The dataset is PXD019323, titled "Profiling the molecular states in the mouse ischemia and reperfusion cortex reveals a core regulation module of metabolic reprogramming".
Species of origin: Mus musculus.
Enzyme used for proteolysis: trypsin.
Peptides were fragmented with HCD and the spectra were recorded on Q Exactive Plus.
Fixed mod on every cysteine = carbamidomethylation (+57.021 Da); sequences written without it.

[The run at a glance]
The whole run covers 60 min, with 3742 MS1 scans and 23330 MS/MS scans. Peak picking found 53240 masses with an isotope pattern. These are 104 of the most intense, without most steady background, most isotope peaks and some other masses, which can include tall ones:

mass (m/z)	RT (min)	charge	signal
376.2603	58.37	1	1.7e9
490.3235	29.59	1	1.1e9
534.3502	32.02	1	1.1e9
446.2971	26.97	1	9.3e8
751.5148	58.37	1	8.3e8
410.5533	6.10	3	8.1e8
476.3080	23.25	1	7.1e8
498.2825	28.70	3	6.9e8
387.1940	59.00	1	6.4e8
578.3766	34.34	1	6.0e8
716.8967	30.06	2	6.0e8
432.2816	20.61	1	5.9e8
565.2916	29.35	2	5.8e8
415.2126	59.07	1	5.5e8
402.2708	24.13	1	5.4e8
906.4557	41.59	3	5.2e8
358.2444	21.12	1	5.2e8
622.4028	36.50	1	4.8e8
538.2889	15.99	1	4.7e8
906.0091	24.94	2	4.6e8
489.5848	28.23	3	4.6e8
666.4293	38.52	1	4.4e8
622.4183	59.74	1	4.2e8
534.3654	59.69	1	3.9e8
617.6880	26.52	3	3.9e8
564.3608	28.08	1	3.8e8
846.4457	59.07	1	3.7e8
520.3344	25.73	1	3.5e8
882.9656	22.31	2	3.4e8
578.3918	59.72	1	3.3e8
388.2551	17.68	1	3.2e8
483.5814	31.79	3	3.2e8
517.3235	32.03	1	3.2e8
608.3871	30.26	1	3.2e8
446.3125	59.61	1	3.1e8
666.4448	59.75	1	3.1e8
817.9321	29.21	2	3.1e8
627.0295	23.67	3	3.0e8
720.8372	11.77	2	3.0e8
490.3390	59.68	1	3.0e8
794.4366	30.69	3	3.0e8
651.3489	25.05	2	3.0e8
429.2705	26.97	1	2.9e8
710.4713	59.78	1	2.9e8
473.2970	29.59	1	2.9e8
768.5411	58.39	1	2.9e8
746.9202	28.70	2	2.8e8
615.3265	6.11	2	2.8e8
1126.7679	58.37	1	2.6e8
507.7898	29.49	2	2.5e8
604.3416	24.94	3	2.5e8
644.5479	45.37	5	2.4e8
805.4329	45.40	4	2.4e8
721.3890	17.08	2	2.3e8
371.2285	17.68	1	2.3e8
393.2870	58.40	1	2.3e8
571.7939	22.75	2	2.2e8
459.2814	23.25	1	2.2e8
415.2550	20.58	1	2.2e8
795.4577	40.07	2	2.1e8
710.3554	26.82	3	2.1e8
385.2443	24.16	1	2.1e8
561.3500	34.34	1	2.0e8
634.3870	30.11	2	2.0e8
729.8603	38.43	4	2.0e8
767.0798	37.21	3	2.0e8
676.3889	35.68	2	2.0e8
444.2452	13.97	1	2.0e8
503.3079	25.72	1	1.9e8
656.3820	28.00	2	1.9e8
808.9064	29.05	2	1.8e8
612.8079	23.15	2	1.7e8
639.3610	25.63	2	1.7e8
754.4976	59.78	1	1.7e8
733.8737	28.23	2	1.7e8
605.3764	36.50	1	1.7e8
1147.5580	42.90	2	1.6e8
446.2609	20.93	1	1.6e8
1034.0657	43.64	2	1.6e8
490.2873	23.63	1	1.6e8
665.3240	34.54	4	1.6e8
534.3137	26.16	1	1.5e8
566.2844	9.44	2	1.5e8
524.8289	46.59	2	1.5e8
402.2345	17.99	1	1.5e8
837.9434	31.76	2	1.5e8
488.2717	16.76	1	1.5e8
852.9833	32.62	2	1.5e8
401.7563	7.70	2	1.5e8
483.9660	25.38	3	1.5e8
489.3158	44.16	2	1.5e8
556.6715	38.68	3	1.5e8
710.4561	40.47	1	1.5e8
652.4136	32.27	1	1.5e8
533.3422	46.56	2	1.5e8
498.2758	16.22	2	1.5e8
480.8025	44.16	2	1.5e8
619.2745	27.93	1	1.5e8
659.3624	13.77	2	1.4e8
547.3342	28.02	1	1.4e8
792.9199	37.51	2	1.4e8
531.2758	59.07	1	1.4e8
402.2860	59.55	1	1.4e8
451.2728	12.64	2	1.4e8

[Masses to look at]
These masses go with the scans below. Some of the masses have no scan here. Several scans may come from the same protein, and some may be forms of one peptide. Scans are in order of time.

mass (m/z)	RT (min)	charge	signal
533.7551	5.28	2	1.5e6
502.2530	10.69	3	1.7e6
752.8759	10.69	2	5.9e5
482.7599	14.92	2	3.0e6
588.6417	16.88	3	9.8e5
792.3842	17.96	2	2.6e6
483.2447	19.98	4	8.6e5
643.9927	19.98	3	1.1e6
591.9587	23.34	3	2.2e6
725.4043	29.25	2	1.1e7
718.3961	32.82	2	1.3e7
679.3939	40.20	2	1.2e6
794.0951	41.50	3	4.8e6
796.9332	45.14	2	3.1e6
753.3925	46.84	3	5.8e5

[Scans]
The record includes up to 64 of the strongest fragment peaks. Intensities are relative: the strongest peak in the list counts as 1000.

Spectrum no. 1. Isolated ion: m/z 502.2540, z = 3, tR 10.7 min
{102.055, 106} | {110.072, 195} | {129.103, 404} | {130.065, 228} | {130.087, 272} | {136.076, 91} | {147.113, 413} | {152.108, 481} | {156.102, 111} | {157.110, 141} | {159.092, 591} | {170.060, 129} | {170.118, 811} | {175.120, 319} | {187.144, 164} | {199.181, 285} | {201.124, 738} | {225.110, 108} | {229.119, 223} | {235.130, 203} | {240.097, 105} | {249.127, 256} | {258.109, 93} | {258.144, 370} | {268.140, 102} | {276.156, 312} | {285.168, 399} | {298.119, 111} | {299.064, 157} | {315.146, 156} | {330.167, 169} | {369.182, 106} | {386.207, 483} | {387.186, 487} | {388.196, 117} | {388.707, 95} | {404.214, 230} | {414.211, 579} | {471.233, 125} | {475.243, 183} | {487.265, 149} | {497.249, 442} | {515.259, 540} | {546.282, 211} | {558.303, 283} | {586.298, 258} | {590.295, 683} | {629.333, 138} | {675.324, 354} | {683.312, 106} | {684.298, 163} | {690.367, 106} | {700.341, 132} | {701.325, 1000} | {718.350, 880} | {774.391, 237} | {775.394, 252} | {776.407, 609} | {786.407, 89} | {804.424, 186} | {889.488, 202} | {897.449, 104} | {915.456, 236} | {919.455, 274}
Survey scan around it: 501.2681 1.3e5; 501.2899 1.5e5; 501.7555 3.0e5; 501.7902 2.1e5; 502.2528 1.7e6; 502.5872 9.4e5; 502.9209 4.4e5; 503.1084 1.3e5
Assigned peaks: 147.113 -> y1 +K; 276.156 -> y2 +E; 404.214 -> y3 +Q; 590.295 -> y4 +W; 804.424 -> y5 +K(+86.04); 919.455 -> y6 +D; 285.168 -> b2 +RQ; 414.211 -> b3 +E; 515.259 -> b4 +T; 586.298 -> b5 +A; 701.325 -> b6 +D; 915.456 -> b7 +K(+86.04); 129.103 -> y1-H2O; 130.087 -> y1-NH3; 258.144 -> y2-H2O; 386.207 -> y3-H2O; 387.186 -> y3-NH3; 268.140 -> b2-NH3; 497.249 -> b4-H2O; 249.127 -> b4-H2O(2+); 683.312 -> b6-H2O; 684.298 -> b6-NH3; 897.449 -> b7-H2O; 487.265 -> a4; 558.303 -> a5; 240.097 -> int(QE-H2O); 258.109 -> int(QE); 315.146 -> int(WQ); 330.167 -> int(DK(+86.04)); 102.055 -> E immonium; 159.092 -> W immonium
Likeliest peptide: RQETADK(+86.04)WQEK [probable, 90%]

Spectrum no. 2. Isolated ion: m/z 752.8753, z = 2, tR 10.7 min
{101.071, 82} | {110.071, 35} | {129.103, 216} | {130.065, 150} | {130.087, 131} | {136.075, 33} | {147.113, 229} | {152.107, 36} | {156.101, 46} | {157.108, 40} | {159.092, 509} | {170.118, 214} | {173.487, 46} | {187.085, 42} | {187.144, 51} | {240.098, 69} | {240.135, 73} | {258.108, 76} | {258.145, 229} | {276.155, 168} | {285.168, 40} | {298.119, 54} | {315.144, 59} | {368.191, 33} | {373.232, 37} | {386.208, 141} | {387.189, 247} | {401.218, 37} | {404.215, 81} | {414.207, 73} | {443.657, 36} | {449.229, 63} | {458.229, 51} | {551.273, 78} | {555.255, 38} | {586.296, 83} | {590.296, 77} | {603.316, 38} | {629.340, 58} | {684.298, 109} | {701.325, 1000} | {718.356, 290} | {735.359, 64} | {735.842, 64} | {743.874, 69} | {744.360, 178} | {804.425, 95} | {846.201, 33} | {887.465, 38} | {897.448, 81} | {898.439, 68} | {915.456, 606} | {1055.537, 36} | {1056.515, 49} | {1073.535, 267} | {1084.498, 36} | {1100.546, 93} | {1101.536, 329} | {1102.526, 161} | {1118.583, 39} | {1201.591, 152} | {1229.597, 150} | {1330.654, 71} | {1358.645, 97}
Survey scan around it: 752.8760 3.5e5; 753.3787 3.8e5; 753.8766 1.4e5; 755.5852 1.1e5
Same neutral mass as scan 1, at another charge and at about the same time. Shared peaks include scan 1's b5, b6, b7, y1, y2, y3, y4 and y5.
Assigned peaks: 147.113 -> y1 +K; 276.155 -> y2 +E; 404.215 -> y3 +Q; 590.296 -> y4 +W; 804.425 -> y5 +K(+86.04); 285.168 -> b2 +RQ; 414.207 -> b3 +E; 586.296 -> b5 +TA; 701.325 -> b6 +D; 915.456 -> b7 +K(+86.04); 458.229 -> b7(2+); 1101.536 -> b8 +W; 551.273 -> b8(2+); 1229.597 -> b9 +Q; 1358.645 -> b10 +E; 129.103 -> y1-H2O; 130.087 -> y1-NH3; 258.145 -> y2-H2O; 387.189 -> y3-NH3; 1073.535 -> y8-H2O; 684.298 -> b6-NH3; 897.448 -> b7-H2O; 898.439 -> b7-NH3; 449.229 -> b7-H2O(2+); 1084.498 -> b8-NH3; 887.465 -> a7; 743.874 -> p-H2O(2+); 744.360 -> p-NH3(2+); 240.098 -> int(QE-H2O); 258.108 -> int(QE); 315.144 -> int(WQ); 401.218 -> int(K(+86.04)W); 101.071 -> Q immonium; 159.092 -> W immonium
Likeliest peptide: RQETADK(+86.04)WQEK [probable, 90%]

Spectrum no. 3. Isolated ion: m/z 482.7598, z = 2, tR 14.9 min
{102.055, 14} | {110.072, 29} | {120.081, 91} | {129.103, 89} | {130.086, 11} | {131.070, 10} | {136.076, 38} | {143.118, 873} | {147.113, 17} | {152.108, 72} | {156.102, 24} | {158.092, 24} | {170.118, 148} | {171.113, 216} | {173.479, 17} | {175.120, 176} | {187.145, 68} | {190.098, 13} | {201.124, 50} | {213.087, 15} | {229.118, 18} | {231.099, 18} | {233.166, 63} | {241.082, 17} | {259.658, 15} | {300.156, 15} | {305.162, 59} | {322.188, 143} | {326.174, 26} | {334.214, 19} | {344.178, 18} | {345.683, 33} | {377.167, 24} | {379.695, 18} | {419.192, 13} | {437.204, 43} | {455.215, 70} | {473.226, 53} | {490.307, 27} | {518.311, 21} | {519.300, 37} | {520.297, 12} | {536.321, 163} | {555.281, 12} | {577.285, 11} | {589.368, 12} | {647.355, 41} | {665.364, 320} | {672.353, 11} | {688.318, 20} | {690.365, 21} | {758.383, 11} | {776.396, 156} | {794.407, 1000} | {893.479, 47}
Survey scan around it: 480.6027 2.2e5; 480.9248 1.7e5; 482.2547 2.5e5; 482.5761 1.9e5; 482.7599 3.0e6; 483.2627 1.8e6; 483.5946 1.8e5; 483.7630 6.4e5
Assigned peaks: 175.120 -> y1 +R; 322.188 -> y2 +F; 536.321 -> y3 +K(+86.04); 665.364 -> y4 +E; 794.407 -> y5 +E; 893.479 -> y6 +V; 171.113 -> b2 +AV; 300.156 -> b3 +E; 158.092 -> y1-NH3; 305.162 -> y2-NH3; 518.311 -> y3-H2O; 519.300 -> y3-NH3; 647.355 -> y4-H2O; 776.396 -> y5-H2O; 143.118 -> a2; 201.124 -> int(VE-CO); 229.118 -> int(VE); 455.215 -> int(EEK(+86.04)-H2O); 473.226 -> int(EEK(+86.04)); 102.055 -> E immonium; 120.081 -> F immonium
Likeliest peptide: AVEEK(+86.04)FR [probable, 90%]

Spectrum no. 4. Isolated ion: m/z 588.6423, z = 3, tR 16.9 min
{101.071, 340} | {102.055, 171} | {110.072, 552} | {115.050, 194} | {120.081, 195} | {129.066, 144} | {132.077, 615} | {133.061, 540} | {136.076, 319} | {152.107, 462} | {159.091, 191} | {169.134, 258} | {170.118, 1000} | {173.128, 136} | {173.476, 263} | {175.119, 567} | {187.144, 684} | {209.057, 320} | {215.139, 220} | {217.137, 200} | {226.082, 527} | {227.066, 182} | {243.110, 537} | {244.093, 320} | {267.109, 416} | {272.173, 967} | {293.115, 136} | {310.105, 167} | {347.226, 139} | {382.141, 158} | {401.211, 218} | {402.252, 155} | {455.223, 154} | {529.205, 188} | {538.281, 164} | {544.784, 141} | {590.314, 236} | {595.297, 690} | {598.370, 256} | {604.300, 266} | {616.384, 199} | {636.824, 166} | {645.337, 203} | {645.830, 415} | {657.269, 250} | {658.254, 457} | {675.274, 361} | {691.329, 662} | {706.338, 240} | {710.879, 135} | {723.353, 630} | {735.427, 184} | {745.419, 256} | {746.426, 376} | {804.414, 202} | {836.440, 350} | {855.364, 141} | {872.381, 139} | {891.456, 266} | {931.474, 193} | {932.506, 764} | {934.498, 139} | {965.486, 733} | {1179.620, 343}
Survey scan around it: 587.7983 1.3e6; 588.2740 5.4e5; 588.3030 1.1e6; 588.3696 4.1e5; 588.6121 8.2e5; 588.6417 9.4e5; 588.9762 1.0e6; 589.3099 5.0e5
Assigned peaks: 175.119 -> y1 +R; 272.173 -> y2 +P; 401.211 -> y3 +E; 538.281 -> y4 +H; 595.297 -> y5 +G; 723.353 -> y6 +Q; 836.440 -> y7 +I; 965.486 -> y8 +E; 1179.620 -> y9 +K(+86.04); 590.314 -> y9(2+); 710.879 -> y11(2+) +LQ; 243.110 -> b2 +NQ; 706.338 -> y6-NH3; 645.337 -> y10-H2O(2+); 645.830 -> y10-NH3(2+); 226.082 -> b2-NH3; 101.071 -> Q immonium; 102.055 -> E immonium; 110.072 -> H immonium
Likeliest peptide: NQTLQK(+86.04)EIQGHEPR [probable, 90%]

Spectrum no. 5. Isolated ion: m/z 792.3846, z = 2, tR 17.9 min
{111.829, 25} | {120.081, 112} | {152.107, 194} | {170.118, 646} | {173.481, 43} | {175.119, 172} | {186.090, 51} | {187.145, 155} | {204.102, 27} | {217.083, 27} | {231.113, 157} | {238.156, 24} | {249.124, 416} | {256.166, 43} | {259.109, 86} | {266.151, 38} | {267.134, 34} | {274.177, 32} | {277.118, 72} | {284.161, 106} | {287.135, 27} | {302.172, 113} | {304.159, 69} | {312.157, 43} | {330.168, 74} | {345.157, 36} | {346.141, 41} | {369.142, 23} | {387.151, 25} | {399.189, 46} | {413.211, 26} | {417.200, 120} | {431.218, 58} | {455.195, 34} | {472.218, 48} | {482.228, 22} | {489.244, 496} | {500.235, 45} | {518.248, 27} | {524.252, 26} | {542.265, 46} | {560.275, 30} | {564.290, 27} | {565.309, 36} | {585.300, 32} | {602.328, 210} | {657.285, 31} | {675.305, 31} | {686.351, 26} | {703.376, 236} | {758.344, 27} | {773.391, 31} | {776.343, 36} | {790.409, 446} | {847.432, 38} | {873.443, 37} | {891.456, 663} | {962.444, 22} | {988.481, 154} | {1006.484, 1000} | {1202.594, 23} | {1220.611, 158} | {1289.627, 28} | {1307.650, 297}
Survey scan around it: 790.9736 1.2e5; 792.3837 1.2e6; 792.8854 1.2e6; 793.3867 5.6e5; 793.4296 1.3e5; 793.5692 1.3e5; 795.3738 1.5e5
Assigned peaks: 175.119 -> y1 +R; 489.244 -> y4 +GQE; 602.328 -> y5 +I; 703.376 -> y6 +T; 790.409 -> y7 +S; 891.456 -> y8 +T; 1006.484 -> y9 +D; 1220.611 -> y10 +K(+86.04); 1307.650 -> y11 +S; 277.118 -> b2 +EF; 287.135 -> y2-NH3; 472.218 -> y4-NH3; 585.300 -> y5-NH3; 686.351 -> y6-NH3; 873.443 -> y8-H2O; 988.481 -> y9-H2O; 1289.627 -> y11-H2O; 259.109 -> b2-H2O; 346.141 -> b3-H2O; 560.275 -> b4-H2O; 675.305 -> b5-H2O; 776.343 -> b6-H2O; 249.124 -> a2; 186.090 -> int(GQ); 217.083 -> int(DT); 274.177 -> int(SK(+86.04)-CO); 284.161 -> int(SK(+86.04)-H2O); 302.172 -> int(SK(+86.04)); 330.168 -> int(K(+86.04)D); 399.189 -> int(SK(+86.04)D-H2O); 417.200 -> int(SK(+86.04)D); 431.218 -> int(K(+86.04)DT); 518.248 -> int(SK(+86.04)DT); 120.081 -> F immonium
Likeliest peptide: EFSK(+86.04)DTSTIGQER [probable, 90%]

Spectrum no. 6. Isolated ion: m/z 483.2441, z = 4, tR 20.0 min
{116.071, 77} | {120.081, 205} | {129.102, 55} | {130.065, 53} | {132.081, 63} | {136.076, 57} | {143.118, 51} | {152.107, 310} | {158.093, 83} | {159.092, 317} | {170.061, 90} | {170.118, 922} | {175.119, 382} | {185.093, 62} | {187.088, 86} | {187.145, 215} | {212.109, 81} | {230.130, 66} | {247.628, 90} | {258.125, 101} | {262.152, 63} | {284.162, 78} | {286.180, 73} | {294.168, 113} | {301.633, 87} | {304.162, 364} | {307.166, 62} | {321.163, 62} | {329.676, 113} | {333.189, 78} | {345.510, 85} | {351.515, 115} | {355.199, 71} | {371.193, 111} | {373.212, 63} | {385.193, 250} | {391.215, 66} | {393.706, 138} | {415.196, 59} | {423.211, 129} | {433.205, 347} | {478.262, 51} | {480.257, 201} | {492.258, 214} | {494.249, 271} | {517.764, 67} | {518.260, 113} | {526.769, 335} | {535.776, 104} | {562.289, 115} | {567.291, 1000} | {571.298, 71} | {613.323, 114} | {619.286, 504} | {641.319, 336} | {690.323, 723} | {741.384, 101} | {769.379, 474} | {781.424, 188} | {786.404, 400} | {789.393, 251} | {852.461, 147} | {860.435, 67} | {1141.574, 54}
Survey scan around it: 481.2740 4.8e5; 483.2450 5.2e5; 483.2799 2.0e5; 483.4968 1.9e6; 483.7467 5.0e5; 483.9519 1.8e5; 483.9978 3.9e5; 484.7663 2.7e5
Assigned peaks: 175.119 -> y1 +R; 304.162 -> y2 +E; 433.205 -> y3 +E; 619.286 -> y4 +W; 690.323 -> y5 +A; 789.393 -> y6 +V; 860.435 -> y7 +A; 294.168 -> b2 +RH; 423.211 -> b3 +E; 212.109 -> b3(2+); 494.249 -> b4 +A; 247.628 -> b4(2+); 641.319 -> b5 +F; 321.163 -> b5(2+); 769.379 -> b6 +Q; 385.193 -> b6(2+); 492.258 -> b7(2+) +K(+86.04); 535.776 -> b8(2+) +S; 1141.574 -> b9 +A; 571.298 -> b9(2+); 158.093 -> y1-NH3; 415.196 -> y3-H2O; 301.633 -> y4-NH3(2+); 526.769 -> b8-H2O(2+); 562.289 -> b9-H2O(2+); 613.323 -> a5; 741.384 -> a6; 230.130 -> int(AW-CO); 258.125 -> int(AW); 355.199 -> int(K(+86.04)SA-H2O); 373.212 -> int(K(+86.04)SA); 120.081 -> F immonium; 159.092 -> W immonium
Likeliest peptide: RHEAFQK(+86.04)SAVAWEER [probable, 90%]

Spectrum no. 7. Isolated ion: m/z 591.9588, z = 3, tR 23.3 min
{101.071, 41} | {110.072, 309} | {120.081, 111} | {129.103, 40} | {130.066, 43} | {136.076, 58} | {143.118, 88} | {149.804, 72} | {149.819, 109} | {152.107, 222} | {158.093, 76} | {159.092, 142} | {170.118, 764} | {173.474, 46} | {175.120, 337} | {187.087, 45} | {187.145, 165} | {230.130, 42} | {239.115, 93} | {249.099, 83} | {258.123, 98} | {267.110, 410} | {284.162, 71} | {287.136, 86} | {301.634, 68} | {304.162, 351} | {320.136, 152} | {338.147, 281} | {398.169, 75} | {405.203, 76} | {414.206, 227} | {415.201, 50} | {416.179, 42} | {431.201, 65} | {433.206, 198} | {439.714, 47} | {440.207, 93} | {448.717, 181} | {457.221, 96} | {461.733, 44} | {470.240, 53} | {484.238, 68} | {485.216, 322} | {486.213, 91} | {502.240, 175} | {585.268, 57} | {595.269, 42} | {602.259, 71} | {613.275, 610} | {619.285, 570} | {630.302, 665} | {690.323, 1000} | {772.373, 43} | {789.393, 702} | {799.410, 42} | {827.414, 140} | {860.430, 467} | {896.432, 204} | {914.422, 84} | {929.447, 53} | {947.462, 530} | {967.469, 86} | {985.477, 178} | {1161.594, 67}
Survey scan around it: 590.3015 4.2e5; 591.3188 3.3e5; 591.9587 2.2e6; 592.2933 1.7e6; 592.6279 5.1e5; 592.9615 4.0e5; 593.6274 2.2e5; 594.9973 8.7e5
Compared with scan 6, this peptide measures about 156.09 Da lighter. Recurring here: scan 6's y1, y2, y3, y4, y5, y6 and y7. Moved by the same mass, divided by the ion's charge: that scan's b3 to 267.110 (b2 here), b4 to 338.147 (b3 here), b5 to 485.216 (b4 here), b6 to 613.275 (b5 here), b7(2+) to 414.206 (b6(2+) here).
Assigned peaks: 175.120 -> y1 +R; 304.162 -> y2 +E; 433.206 -> y3 +E; 619.285 -> y4 +W; 690.323 -> y5 +A; 789.393 -> y6 +V; 860.430 -> y7 +A; 947.462 -> y8 +S; 1161.594 -> y9 +K(+86.04); 267.110 -> b2 +HE; 338.147 -> b3 +A; 485.216 -> b4 +F; 613.275 -> b5 +Q; 827.414 -> b6 +K(+86.04); 414.206 -> b6(2+); 985.477 -> b8 +SA; 158.093 -> y1-NH3; 287.136 -> y2-NH3; 416.179 -> y3-NH3; 602.259 -> y4-NH3; 301.634 -> y4-NH3(2+); 929.447 -> y8-H2O; 249.099 -> b2-H2O; 320.136 -> b3-H2O; 595.269 -> b5-H2O; 405.203 -> b6-H2O(2+); 896.432 -> b7-H2O; 448.717 -> b7-H2O(2+); 967.469 -> b8-H2O; 484.238 -> b8-H2O(2+); 239.115 -> a2; 457.221 -> a4; 799.410 -> a6; 230.130 -> int(AW-CO); 258.123 -> int(AW); 101.071 -> Q immonium; 110.072 -> H immonium; 120.081 -> F immonium; 159.092 -> W immonium
Likeliest peptide: HEAFQK(+86.04)SAVAWEER [probable, 90%]

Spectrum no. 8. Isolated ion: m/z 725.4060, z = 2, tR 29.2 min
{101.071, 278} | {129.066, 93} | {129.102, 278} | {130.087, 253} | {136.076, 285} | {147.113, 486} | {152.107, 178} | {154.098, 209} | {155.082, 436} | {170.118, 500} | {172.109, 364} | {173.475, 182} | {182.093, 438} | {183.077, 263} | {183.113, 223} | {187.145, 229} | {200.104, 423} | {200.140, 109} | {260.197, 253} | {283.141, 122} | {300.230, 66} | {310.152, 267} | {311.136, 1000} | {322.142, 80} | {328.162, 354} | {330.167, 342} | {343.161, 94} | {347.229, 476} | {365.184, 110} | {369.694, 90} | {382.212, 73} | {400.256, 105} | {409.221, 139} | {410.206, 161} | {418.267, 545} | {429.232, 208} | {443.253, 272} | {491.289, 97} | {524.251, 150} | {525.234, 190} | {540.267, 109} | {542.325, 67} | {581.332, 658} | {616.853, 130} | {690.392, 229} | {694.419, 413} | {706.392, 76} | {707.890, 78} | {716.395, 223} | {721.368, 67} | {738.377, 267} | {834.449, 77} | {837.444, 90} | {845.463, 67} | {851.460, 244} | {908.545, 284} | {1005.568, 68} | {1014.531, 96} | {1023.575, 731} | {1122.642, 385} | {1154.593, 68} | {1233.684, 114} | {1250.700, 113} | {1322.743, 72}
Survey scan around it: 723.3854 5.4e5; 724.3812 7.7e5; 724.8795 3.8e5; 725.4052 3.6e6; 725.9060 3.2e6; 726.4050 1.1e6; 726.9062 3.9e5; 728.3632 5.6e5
Assigned peaks: 147.113 -> y1 +K; 260.197 -> y2 +L; 347.229 -> y3 +S; 418.267 -> y4 +A; 581.332 -> y5 +Y; 694.419 -> y6 +L; 908.545 -> y7 +K(+86.04); 1023.575 -> y8 +D; 1122.642 -> y9 +V; 1250.700 -> y10 +Q; 200.104 -> b2 +QA; 328.162 -> b3 +Q; 129.102 -> y1-H2O; 130.087 -> y1-NH3; 400.256 -> y4-H2O; 1005.568 -> y8-H2O; 1233.684 -> y10-NH3; 616.853 -> y10-H2O(2+); 182.093 -> b2-H2O; 183.077 -> b2-NH3; 310.152 -> b3-H2O; 311.136 -> b3-NH3; 409.221 -> b4-H2O; 410.206 -> b4-NH3; 524.251 -> b5-H2O; 525.234 -> b5-NH3; 738.377 -> b6-H2O; 369.694 -> b6-H2O(2+); 851.460 -> b7-H2O; 1014.531 -> b8-H2O; 101.071 -> a1; 172.109 -> a2; 716.395 -> p-H2O(2+); 322.142 -> int(YAS); 330.167 -> int(DK(+86.04)); 343.161 -> int(QVD); 429.232 -> int(VDK(+86.04)); 443.253 -> int(DK(+86.04)L); 491.289 -> int(K(+86.04)LY); 136.076 -> Y immonium
Likeliest peptide: QAQVDK(+86.04)LYASLK [probable, 90%]

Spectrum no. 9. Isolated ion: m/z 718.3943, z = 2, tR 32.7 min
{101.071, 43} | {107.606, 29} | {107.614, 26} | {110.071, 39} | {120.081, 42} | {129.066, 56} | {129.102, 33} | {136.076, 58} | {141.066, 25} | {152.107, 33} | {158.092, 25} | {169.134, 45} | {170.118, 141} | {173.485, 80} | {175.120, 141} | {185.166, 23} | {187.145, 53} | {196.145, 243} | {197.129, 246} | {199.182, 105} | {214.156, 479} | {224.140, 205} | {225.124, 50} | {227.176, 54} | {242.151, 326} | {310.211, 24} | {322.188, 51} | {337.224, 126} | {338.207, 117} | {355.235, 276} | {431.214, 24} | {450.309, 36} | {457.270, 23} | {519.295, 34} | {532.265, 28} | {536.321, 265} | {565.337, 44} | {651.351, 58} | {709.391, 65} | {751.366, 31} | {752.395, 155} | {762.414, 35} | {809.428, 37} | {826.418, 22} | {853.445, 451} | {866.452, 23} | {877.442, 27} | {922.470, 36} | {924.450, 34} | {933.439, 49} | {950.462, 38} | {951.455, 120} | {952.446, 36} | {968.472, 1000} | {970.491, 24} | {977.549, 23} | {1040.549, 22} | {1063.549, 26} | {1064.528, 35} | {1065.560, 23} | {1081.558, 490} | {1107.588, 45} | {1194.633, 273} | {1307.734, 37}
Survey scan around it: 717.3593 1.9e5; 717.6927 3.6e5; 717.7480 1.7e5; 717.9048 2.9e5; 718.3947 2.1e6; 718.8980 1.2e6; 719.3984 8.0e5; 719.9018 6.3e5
Assigned peaks: 175.120 -> y1 +R; 322.188 -> y2 +F; 536.321 -> y3 +K(+86.04); 651.351 -> y4 +D; 752.395 -> y5 +T; 853.445 -> y6 +T; 968.472 -> y7 +D; 1081.558 -> y8 +L; 1194.633 -> y9 +L; 1307.734 -> y10 +L; 242.151 -> b2 +QL; 355.235 -> b3 +L; 158.092 -> y1-NH3; 519.295 -> y3-NH3; 950.462 -> y7-H2O; 1063.549 -> y8-H2O; 1064.528 -> y8-NH3; 224.140 -> b2-H2O; 225.124 -> b2-NH3; 337.224 -> b3-H2O; 338.207 -> b3-NH3; 450.309 -> b4-H2O; 565.337 -> b5-H2O; 101.071 -> a1; 214.156 -> a2; 709.391 -> p-H2O(2+); 199.182 -> int(LL-CO); 227.176 -> int(LL); 431.214 -> int(TDK(+86.04)); 532.265 -> int(TTDK(+86.04)); 120.081 -> F immonium
Likeliest peptide: QLLLDTTDK(+86.04)FR [probable, 90%]

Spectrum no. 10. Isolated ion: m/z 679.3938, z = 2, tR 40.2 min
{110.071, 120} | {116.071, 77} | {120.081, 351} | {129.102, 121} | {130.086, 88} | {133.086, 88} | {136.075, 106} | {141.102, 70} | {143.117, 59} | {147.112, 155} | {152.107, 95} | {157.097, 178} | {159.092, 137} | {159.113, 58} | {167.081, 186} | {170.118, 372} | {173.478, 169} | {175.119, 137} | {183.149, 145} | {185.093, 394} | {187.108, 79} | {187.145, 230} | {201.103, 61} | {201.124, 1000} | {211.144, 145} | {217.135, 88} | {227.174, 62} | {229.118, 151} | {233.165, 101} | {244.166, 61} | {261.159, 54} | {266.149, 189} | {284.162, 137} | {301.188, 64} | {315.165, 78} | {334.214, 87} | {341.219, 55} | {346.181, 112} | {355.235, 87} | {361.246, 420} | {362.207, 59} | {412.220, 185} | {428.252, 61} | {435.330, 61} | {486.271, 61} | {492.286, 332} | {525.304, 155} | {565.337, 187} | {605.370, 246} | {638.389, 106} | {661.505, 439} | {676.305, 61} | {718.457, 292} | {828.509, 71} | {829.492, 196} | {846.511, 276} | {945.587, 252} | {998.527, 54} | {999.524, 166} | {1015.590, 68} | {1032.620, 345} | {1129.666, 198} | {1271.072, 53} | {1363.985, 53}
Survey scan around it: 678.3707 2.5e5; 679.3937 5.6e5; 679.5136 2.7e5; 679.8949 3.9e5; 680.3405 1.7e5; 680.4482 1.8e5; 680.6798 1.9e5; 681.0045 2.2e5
Assigned peaks: 147.112 -> y1 +K; 361.246 -> y2 +K(+86.04); 492.286 -> y3 +M; 605.370 -> y4 +L; 718.457 -> y5 +L; 846.511 -> y6 +Q; 945.587 -> y7 +V; 1032.620 -> y8 +S; 1129.666 -> y9 +P; 565.337 -> y9(2+); 229.118 -> b2 +DL; 129.102 -> y1-H2O; 130.086 -> y1-NH3; 829.492 -> y6-NH3; 1015.590 -> y8-NH3; 201.124 -> a2; 157.097 -> int(PS-CO); 159.113 -> int(SV-CO); 167.081 -> int(PS-H2O); 183.149 -> int(LP-CO); 185.093 -> int(PS); 187.108 -> int(SV); 211.144 -> int(LP); 227.174 -> int(LL); 266.149 -> int(PSV-H2O); 284.162 -> int(PSV); 315.165 -> int(SVQ); 341.219 -> int(VQL); 346.181 -> int(MK(+86.04)); 355.235 -> int(QLL); 412.220 -> int(PSVQ); 428.252 -> int(SVQL); 486.271 -> int(QLLM); 525.304 -> int(PSVQL); 638.389 -> int(PSVQLL)
Likeliest peptide: DLPSVQLLMK(+86.04)K [probable, 90%]

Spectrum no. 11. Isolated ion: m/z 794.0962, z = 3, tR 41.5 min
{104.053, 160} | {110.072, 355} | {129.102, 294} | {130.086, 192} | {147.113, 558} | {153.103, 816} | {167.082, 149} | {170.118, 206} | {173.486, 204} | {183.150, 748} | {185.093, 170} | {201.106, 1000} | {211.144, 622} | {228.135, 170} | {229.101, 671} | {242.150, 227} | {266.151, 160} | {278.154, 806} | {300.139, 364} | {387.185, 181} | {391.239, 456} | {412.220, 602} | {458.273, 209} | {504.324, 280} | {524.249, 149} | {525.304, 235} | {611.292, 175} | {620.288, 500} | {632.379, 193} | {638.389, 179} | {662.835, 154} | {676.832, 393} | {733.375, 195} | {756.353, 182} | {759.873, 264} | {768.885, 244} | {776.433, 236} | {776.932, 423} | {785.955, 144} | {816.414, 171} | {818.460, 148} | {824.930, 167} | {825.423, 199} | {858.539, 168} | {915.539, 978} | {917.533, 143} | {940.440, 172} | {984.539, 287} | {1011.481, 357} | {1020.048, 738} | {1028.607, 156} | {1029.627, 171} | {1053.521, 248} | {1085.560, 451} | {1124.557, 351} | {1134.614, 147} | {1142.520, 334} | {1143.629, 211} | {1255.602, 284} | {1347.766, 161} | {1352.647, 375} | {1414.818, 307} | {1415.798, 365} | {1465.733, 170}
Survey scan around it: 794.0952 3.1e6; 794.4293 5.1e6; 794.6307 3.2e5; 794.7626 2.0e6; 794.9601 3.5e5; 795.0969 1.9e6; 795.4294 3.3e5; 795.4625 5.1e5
Assigned peaks: 147.113 -> y1 +K; 278.154 -> y2 +M; 391.239 -> y3 +L; 504.324 -> y4 +L; 632.379 -> y5 +Q; 915.539 -> y8 +PSV; 458.273 -> y8(2+); 1028.607 -> y9 +L; 1143.629 -> y10 +D; 1414.818 -> y12 +GK(+86.04); 776.433 -> y13(2+) +H; 984.539 -> y17(2+); 1020.048 -> y18(2+) +A; 1085.560 -> y19(2+) +M; 211.144 -> b2 +LP; 1352.647 -> b12; 676.832 -> b12(2+); 1465.733 -> b13 +L; 733.375 -> b13(2+); 825.423 -> b15(2+) +PS; 129.102 -> y1-H2O; 130.086 -> y1-NH3; 816.414 -> b15-H2O(2+); 183.150 -> a2; 167.082 -> int(PS-H2O); 185.093 -> int(PS); 201.106 -> int(PM-CO); 228.135 -> int(VQ); 229.101 -> int(PM); 242.150 -> int(QL); 300.139 -> int(PMA); 412.220 -> int(PSVQ); 524.249 -> int(HGK(+86.04)D); 525.304 -> int(PSVQL); 638.389 -> int(PSVQLL); 104.053 -> M immonium; 110.072 -> H immonium; 776.932 -> y13(2+) iso1
Likeliest peptide: LPMASSLEHGK(+86.04)DLPSVQLLMK [uncertain, 60%]

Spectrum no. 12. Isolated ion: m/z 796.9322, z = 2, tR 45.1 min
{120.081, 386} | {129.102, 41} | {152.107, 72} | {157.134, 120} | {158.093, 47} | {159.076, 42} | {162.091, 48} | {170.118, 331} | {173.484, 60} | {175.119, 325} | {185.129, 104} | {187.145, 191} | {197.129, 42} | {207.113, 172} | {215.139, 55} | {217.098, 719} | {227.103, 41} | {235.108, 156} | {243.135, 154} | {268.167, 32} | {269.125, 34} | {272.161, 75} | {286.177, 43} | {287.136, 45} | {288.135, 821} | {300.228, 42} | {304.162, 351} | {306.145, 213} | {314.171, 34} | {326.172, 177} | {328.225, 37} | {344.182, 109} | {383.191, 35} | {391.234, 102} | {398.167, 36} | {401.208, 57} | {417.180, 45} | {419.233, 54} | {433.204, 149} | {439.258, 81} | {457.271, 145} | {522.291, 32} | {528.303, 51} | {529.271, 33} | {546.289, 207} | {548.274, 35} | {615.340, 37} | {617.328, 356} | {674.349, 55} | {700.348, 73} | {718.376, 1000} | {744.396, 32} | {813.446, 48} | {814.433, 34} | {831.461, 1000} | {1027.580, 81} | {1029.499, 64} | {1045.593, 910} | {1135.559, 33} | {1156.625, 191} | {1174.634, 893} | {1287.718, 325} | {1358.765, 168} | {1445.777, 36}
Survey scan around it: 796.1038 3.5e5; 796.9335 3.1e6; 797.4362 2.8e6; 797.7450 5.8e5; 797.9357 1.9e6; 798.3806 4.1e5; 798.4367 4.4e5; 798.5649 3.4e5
Assigned peaks: 175.119 -> y1 +R; 304.162 -> y2 +E; 433.204 -> y3 +E; 546.289 -> y4 +L; 617.328 -> y5 +A; 718.376 -> y6 +T; 831.461 -> y7 +L; 1045.593 -> y8 +K(+86.04); 1174.634 -> y9 +E; 1287.718 -> y10 +L; 1358.765 -> y11 +A; 1445.777 -> y12 +S; 235.108 -> b2 +FS; 306.145 -> b3 +A; 419.233 -> b4 +L; 548.274 -> b5 +E; 158.093 -> y1-NH3; 287.136 -> y2-NH3; 813.446 -> y7-H2O; 814.433 -> y7-NH3; 1027.580 -> y8-H2O; 1156.625 -> y9-H2O; 217.098 -> b2-H2O; 288.135 -> b3-H2O; 744.396 -> b6-H2O; 207.113 -> a2; 391.234 -> a4; 157.134 -> int(AL-CO); 159.076 -> int(SA); 185.129 -> int(AL); 187.145 -> int(LT-CO); 197.129 -> int(LT-H2O); 215.139 -> int(LT); 243.135 -> int(LE); 268.167 -> int(LTA-H2O); 272.161 -> int(SAL); 286.177 -> int(LTA); 300.228 -> int(K(+86.04)L-CO); 314.171 -> int(ALE); 326.172 -> int(EK(+86.04)-H2O); 328.225 -> int(K(+86.04)L); 344.182 -> int(EK(+86.04)); 528.303 -> int(ALEK(+86.04)); 120.081 -> F immonium
Likeliest peptide: FSALEK(+86.04)LTALEER [probable, 90%]

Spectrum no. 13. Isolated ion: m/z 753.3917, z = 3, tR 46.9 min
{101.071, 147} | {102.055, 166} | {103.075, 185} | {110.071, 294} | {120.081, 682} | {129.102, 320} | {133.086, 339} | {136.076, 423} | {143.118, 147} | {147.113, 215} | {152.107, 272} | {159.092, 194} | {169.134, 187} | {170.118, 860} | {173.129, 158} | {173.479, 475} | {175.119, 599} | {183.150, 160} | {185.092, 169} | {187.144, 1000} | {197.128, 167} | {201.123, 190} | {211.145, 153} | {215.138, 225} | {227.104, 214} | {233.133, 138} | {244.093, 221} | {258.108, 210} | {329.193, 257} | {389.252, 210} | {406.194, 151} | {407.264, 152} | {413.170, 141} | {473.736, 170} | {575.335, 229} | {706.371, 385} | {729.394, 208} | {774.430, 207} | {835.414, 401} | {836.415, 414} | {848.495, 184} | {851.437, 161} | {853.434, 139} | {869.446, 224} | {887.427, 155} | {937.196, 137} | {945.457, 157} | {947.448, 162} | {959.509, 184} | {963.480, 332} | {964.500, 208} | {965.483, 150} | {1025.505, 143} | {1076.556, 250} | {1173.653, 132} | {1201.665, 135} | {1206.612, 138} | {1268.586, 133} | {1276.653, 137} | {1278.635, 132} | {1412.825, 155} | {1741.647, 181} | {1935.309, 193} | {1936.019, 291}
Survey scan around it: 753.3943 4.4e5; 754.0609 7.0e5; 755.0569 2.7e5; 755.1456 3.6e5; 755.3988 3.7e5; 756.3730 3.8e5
Assigned peaks: 175.119 -> y1 +R; 389.252 -> y2 +K(+86.04); 575.335 -> y3 +W; 706.371 -> y4 +M; 835.414 -> y5 +E; 963.480 -> y6 +Q; 1076.556 -> y7 +L; 1276.653 -> y9 +AE; 215.138 -> b2 +TL; 869.446 -> b10; 945.457 -> y6-H2O; 197.128 -> b2-H2O; 851.437 -> b10-H2O; 964.500 -> b11-H2O; 187.144 -> a2; 101.071 -> Q immonium; 102.055 -> E immonium; 159.092 -> W immonium; 836.415 -> y5 iso1
Likeliest peptide: TLGTAAAGPELAELQEMWK(+86.04)R [probable, 90%]

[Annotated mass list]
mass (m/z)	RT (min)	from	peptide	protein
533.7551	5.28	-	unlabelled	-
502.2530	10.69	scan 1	RQETADK(+86.04)WQEK	Sptbn2
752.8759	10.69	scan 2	RQETADK(+86.04)WQEK	Sptbn2
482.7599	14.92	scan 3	AVEEK(+86.04)FR	Sptbn2
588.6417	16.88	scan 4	NQTLQK(+86.04)EIQGHEPR	Sptbn2
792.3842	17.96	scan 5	EFSK(+86.04)DTSTIGQER	Sptbn2
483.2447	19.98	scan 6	RHEAFQK(+86.04)SAVAWEER	Sptbn2
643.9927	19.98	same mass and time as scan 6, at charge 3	RHEAFQK(+86.04)SAVAWEER	Sptbn2
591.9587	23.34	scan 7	HEAFQK(+86.04)SAVAWEER	Sptbn2
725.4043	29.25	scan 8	QAQVDK(+86.04)LYASLK	Sptbn2
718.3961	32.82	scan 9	QLLLDTTDK(+86.04)FR	Sptbn2
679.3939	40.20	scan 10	DLPSVQLLMK(+86.04)K	Sptbn2
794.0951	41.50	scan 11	LPMASSLEHGK(+86.04)DLPSVQLLMK (uncertain)	Sptbn2, if the peptide is right
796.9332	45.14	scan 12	FSALEK(+86.04)LTALEER	Sptbn2
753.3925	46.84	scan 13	TLGTAAAGPELAELQEMWK(+86.04)R	Sptbn2

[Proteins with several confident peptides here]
- Scans 1, 2, 3, 4, 5, 6, 7, 8, 9, 10, 12 and 13: 11 peptides of Spectrin beta chain (Sptbn2, Q68FG2). These scans cover residues 1465-1471, 1519-1543, 1553-1572, 1669-1680, 1738-1750, 1901-1911, 1995-2005 and 2054-2081 of its 2388 residues. Scan 11 may belong here too.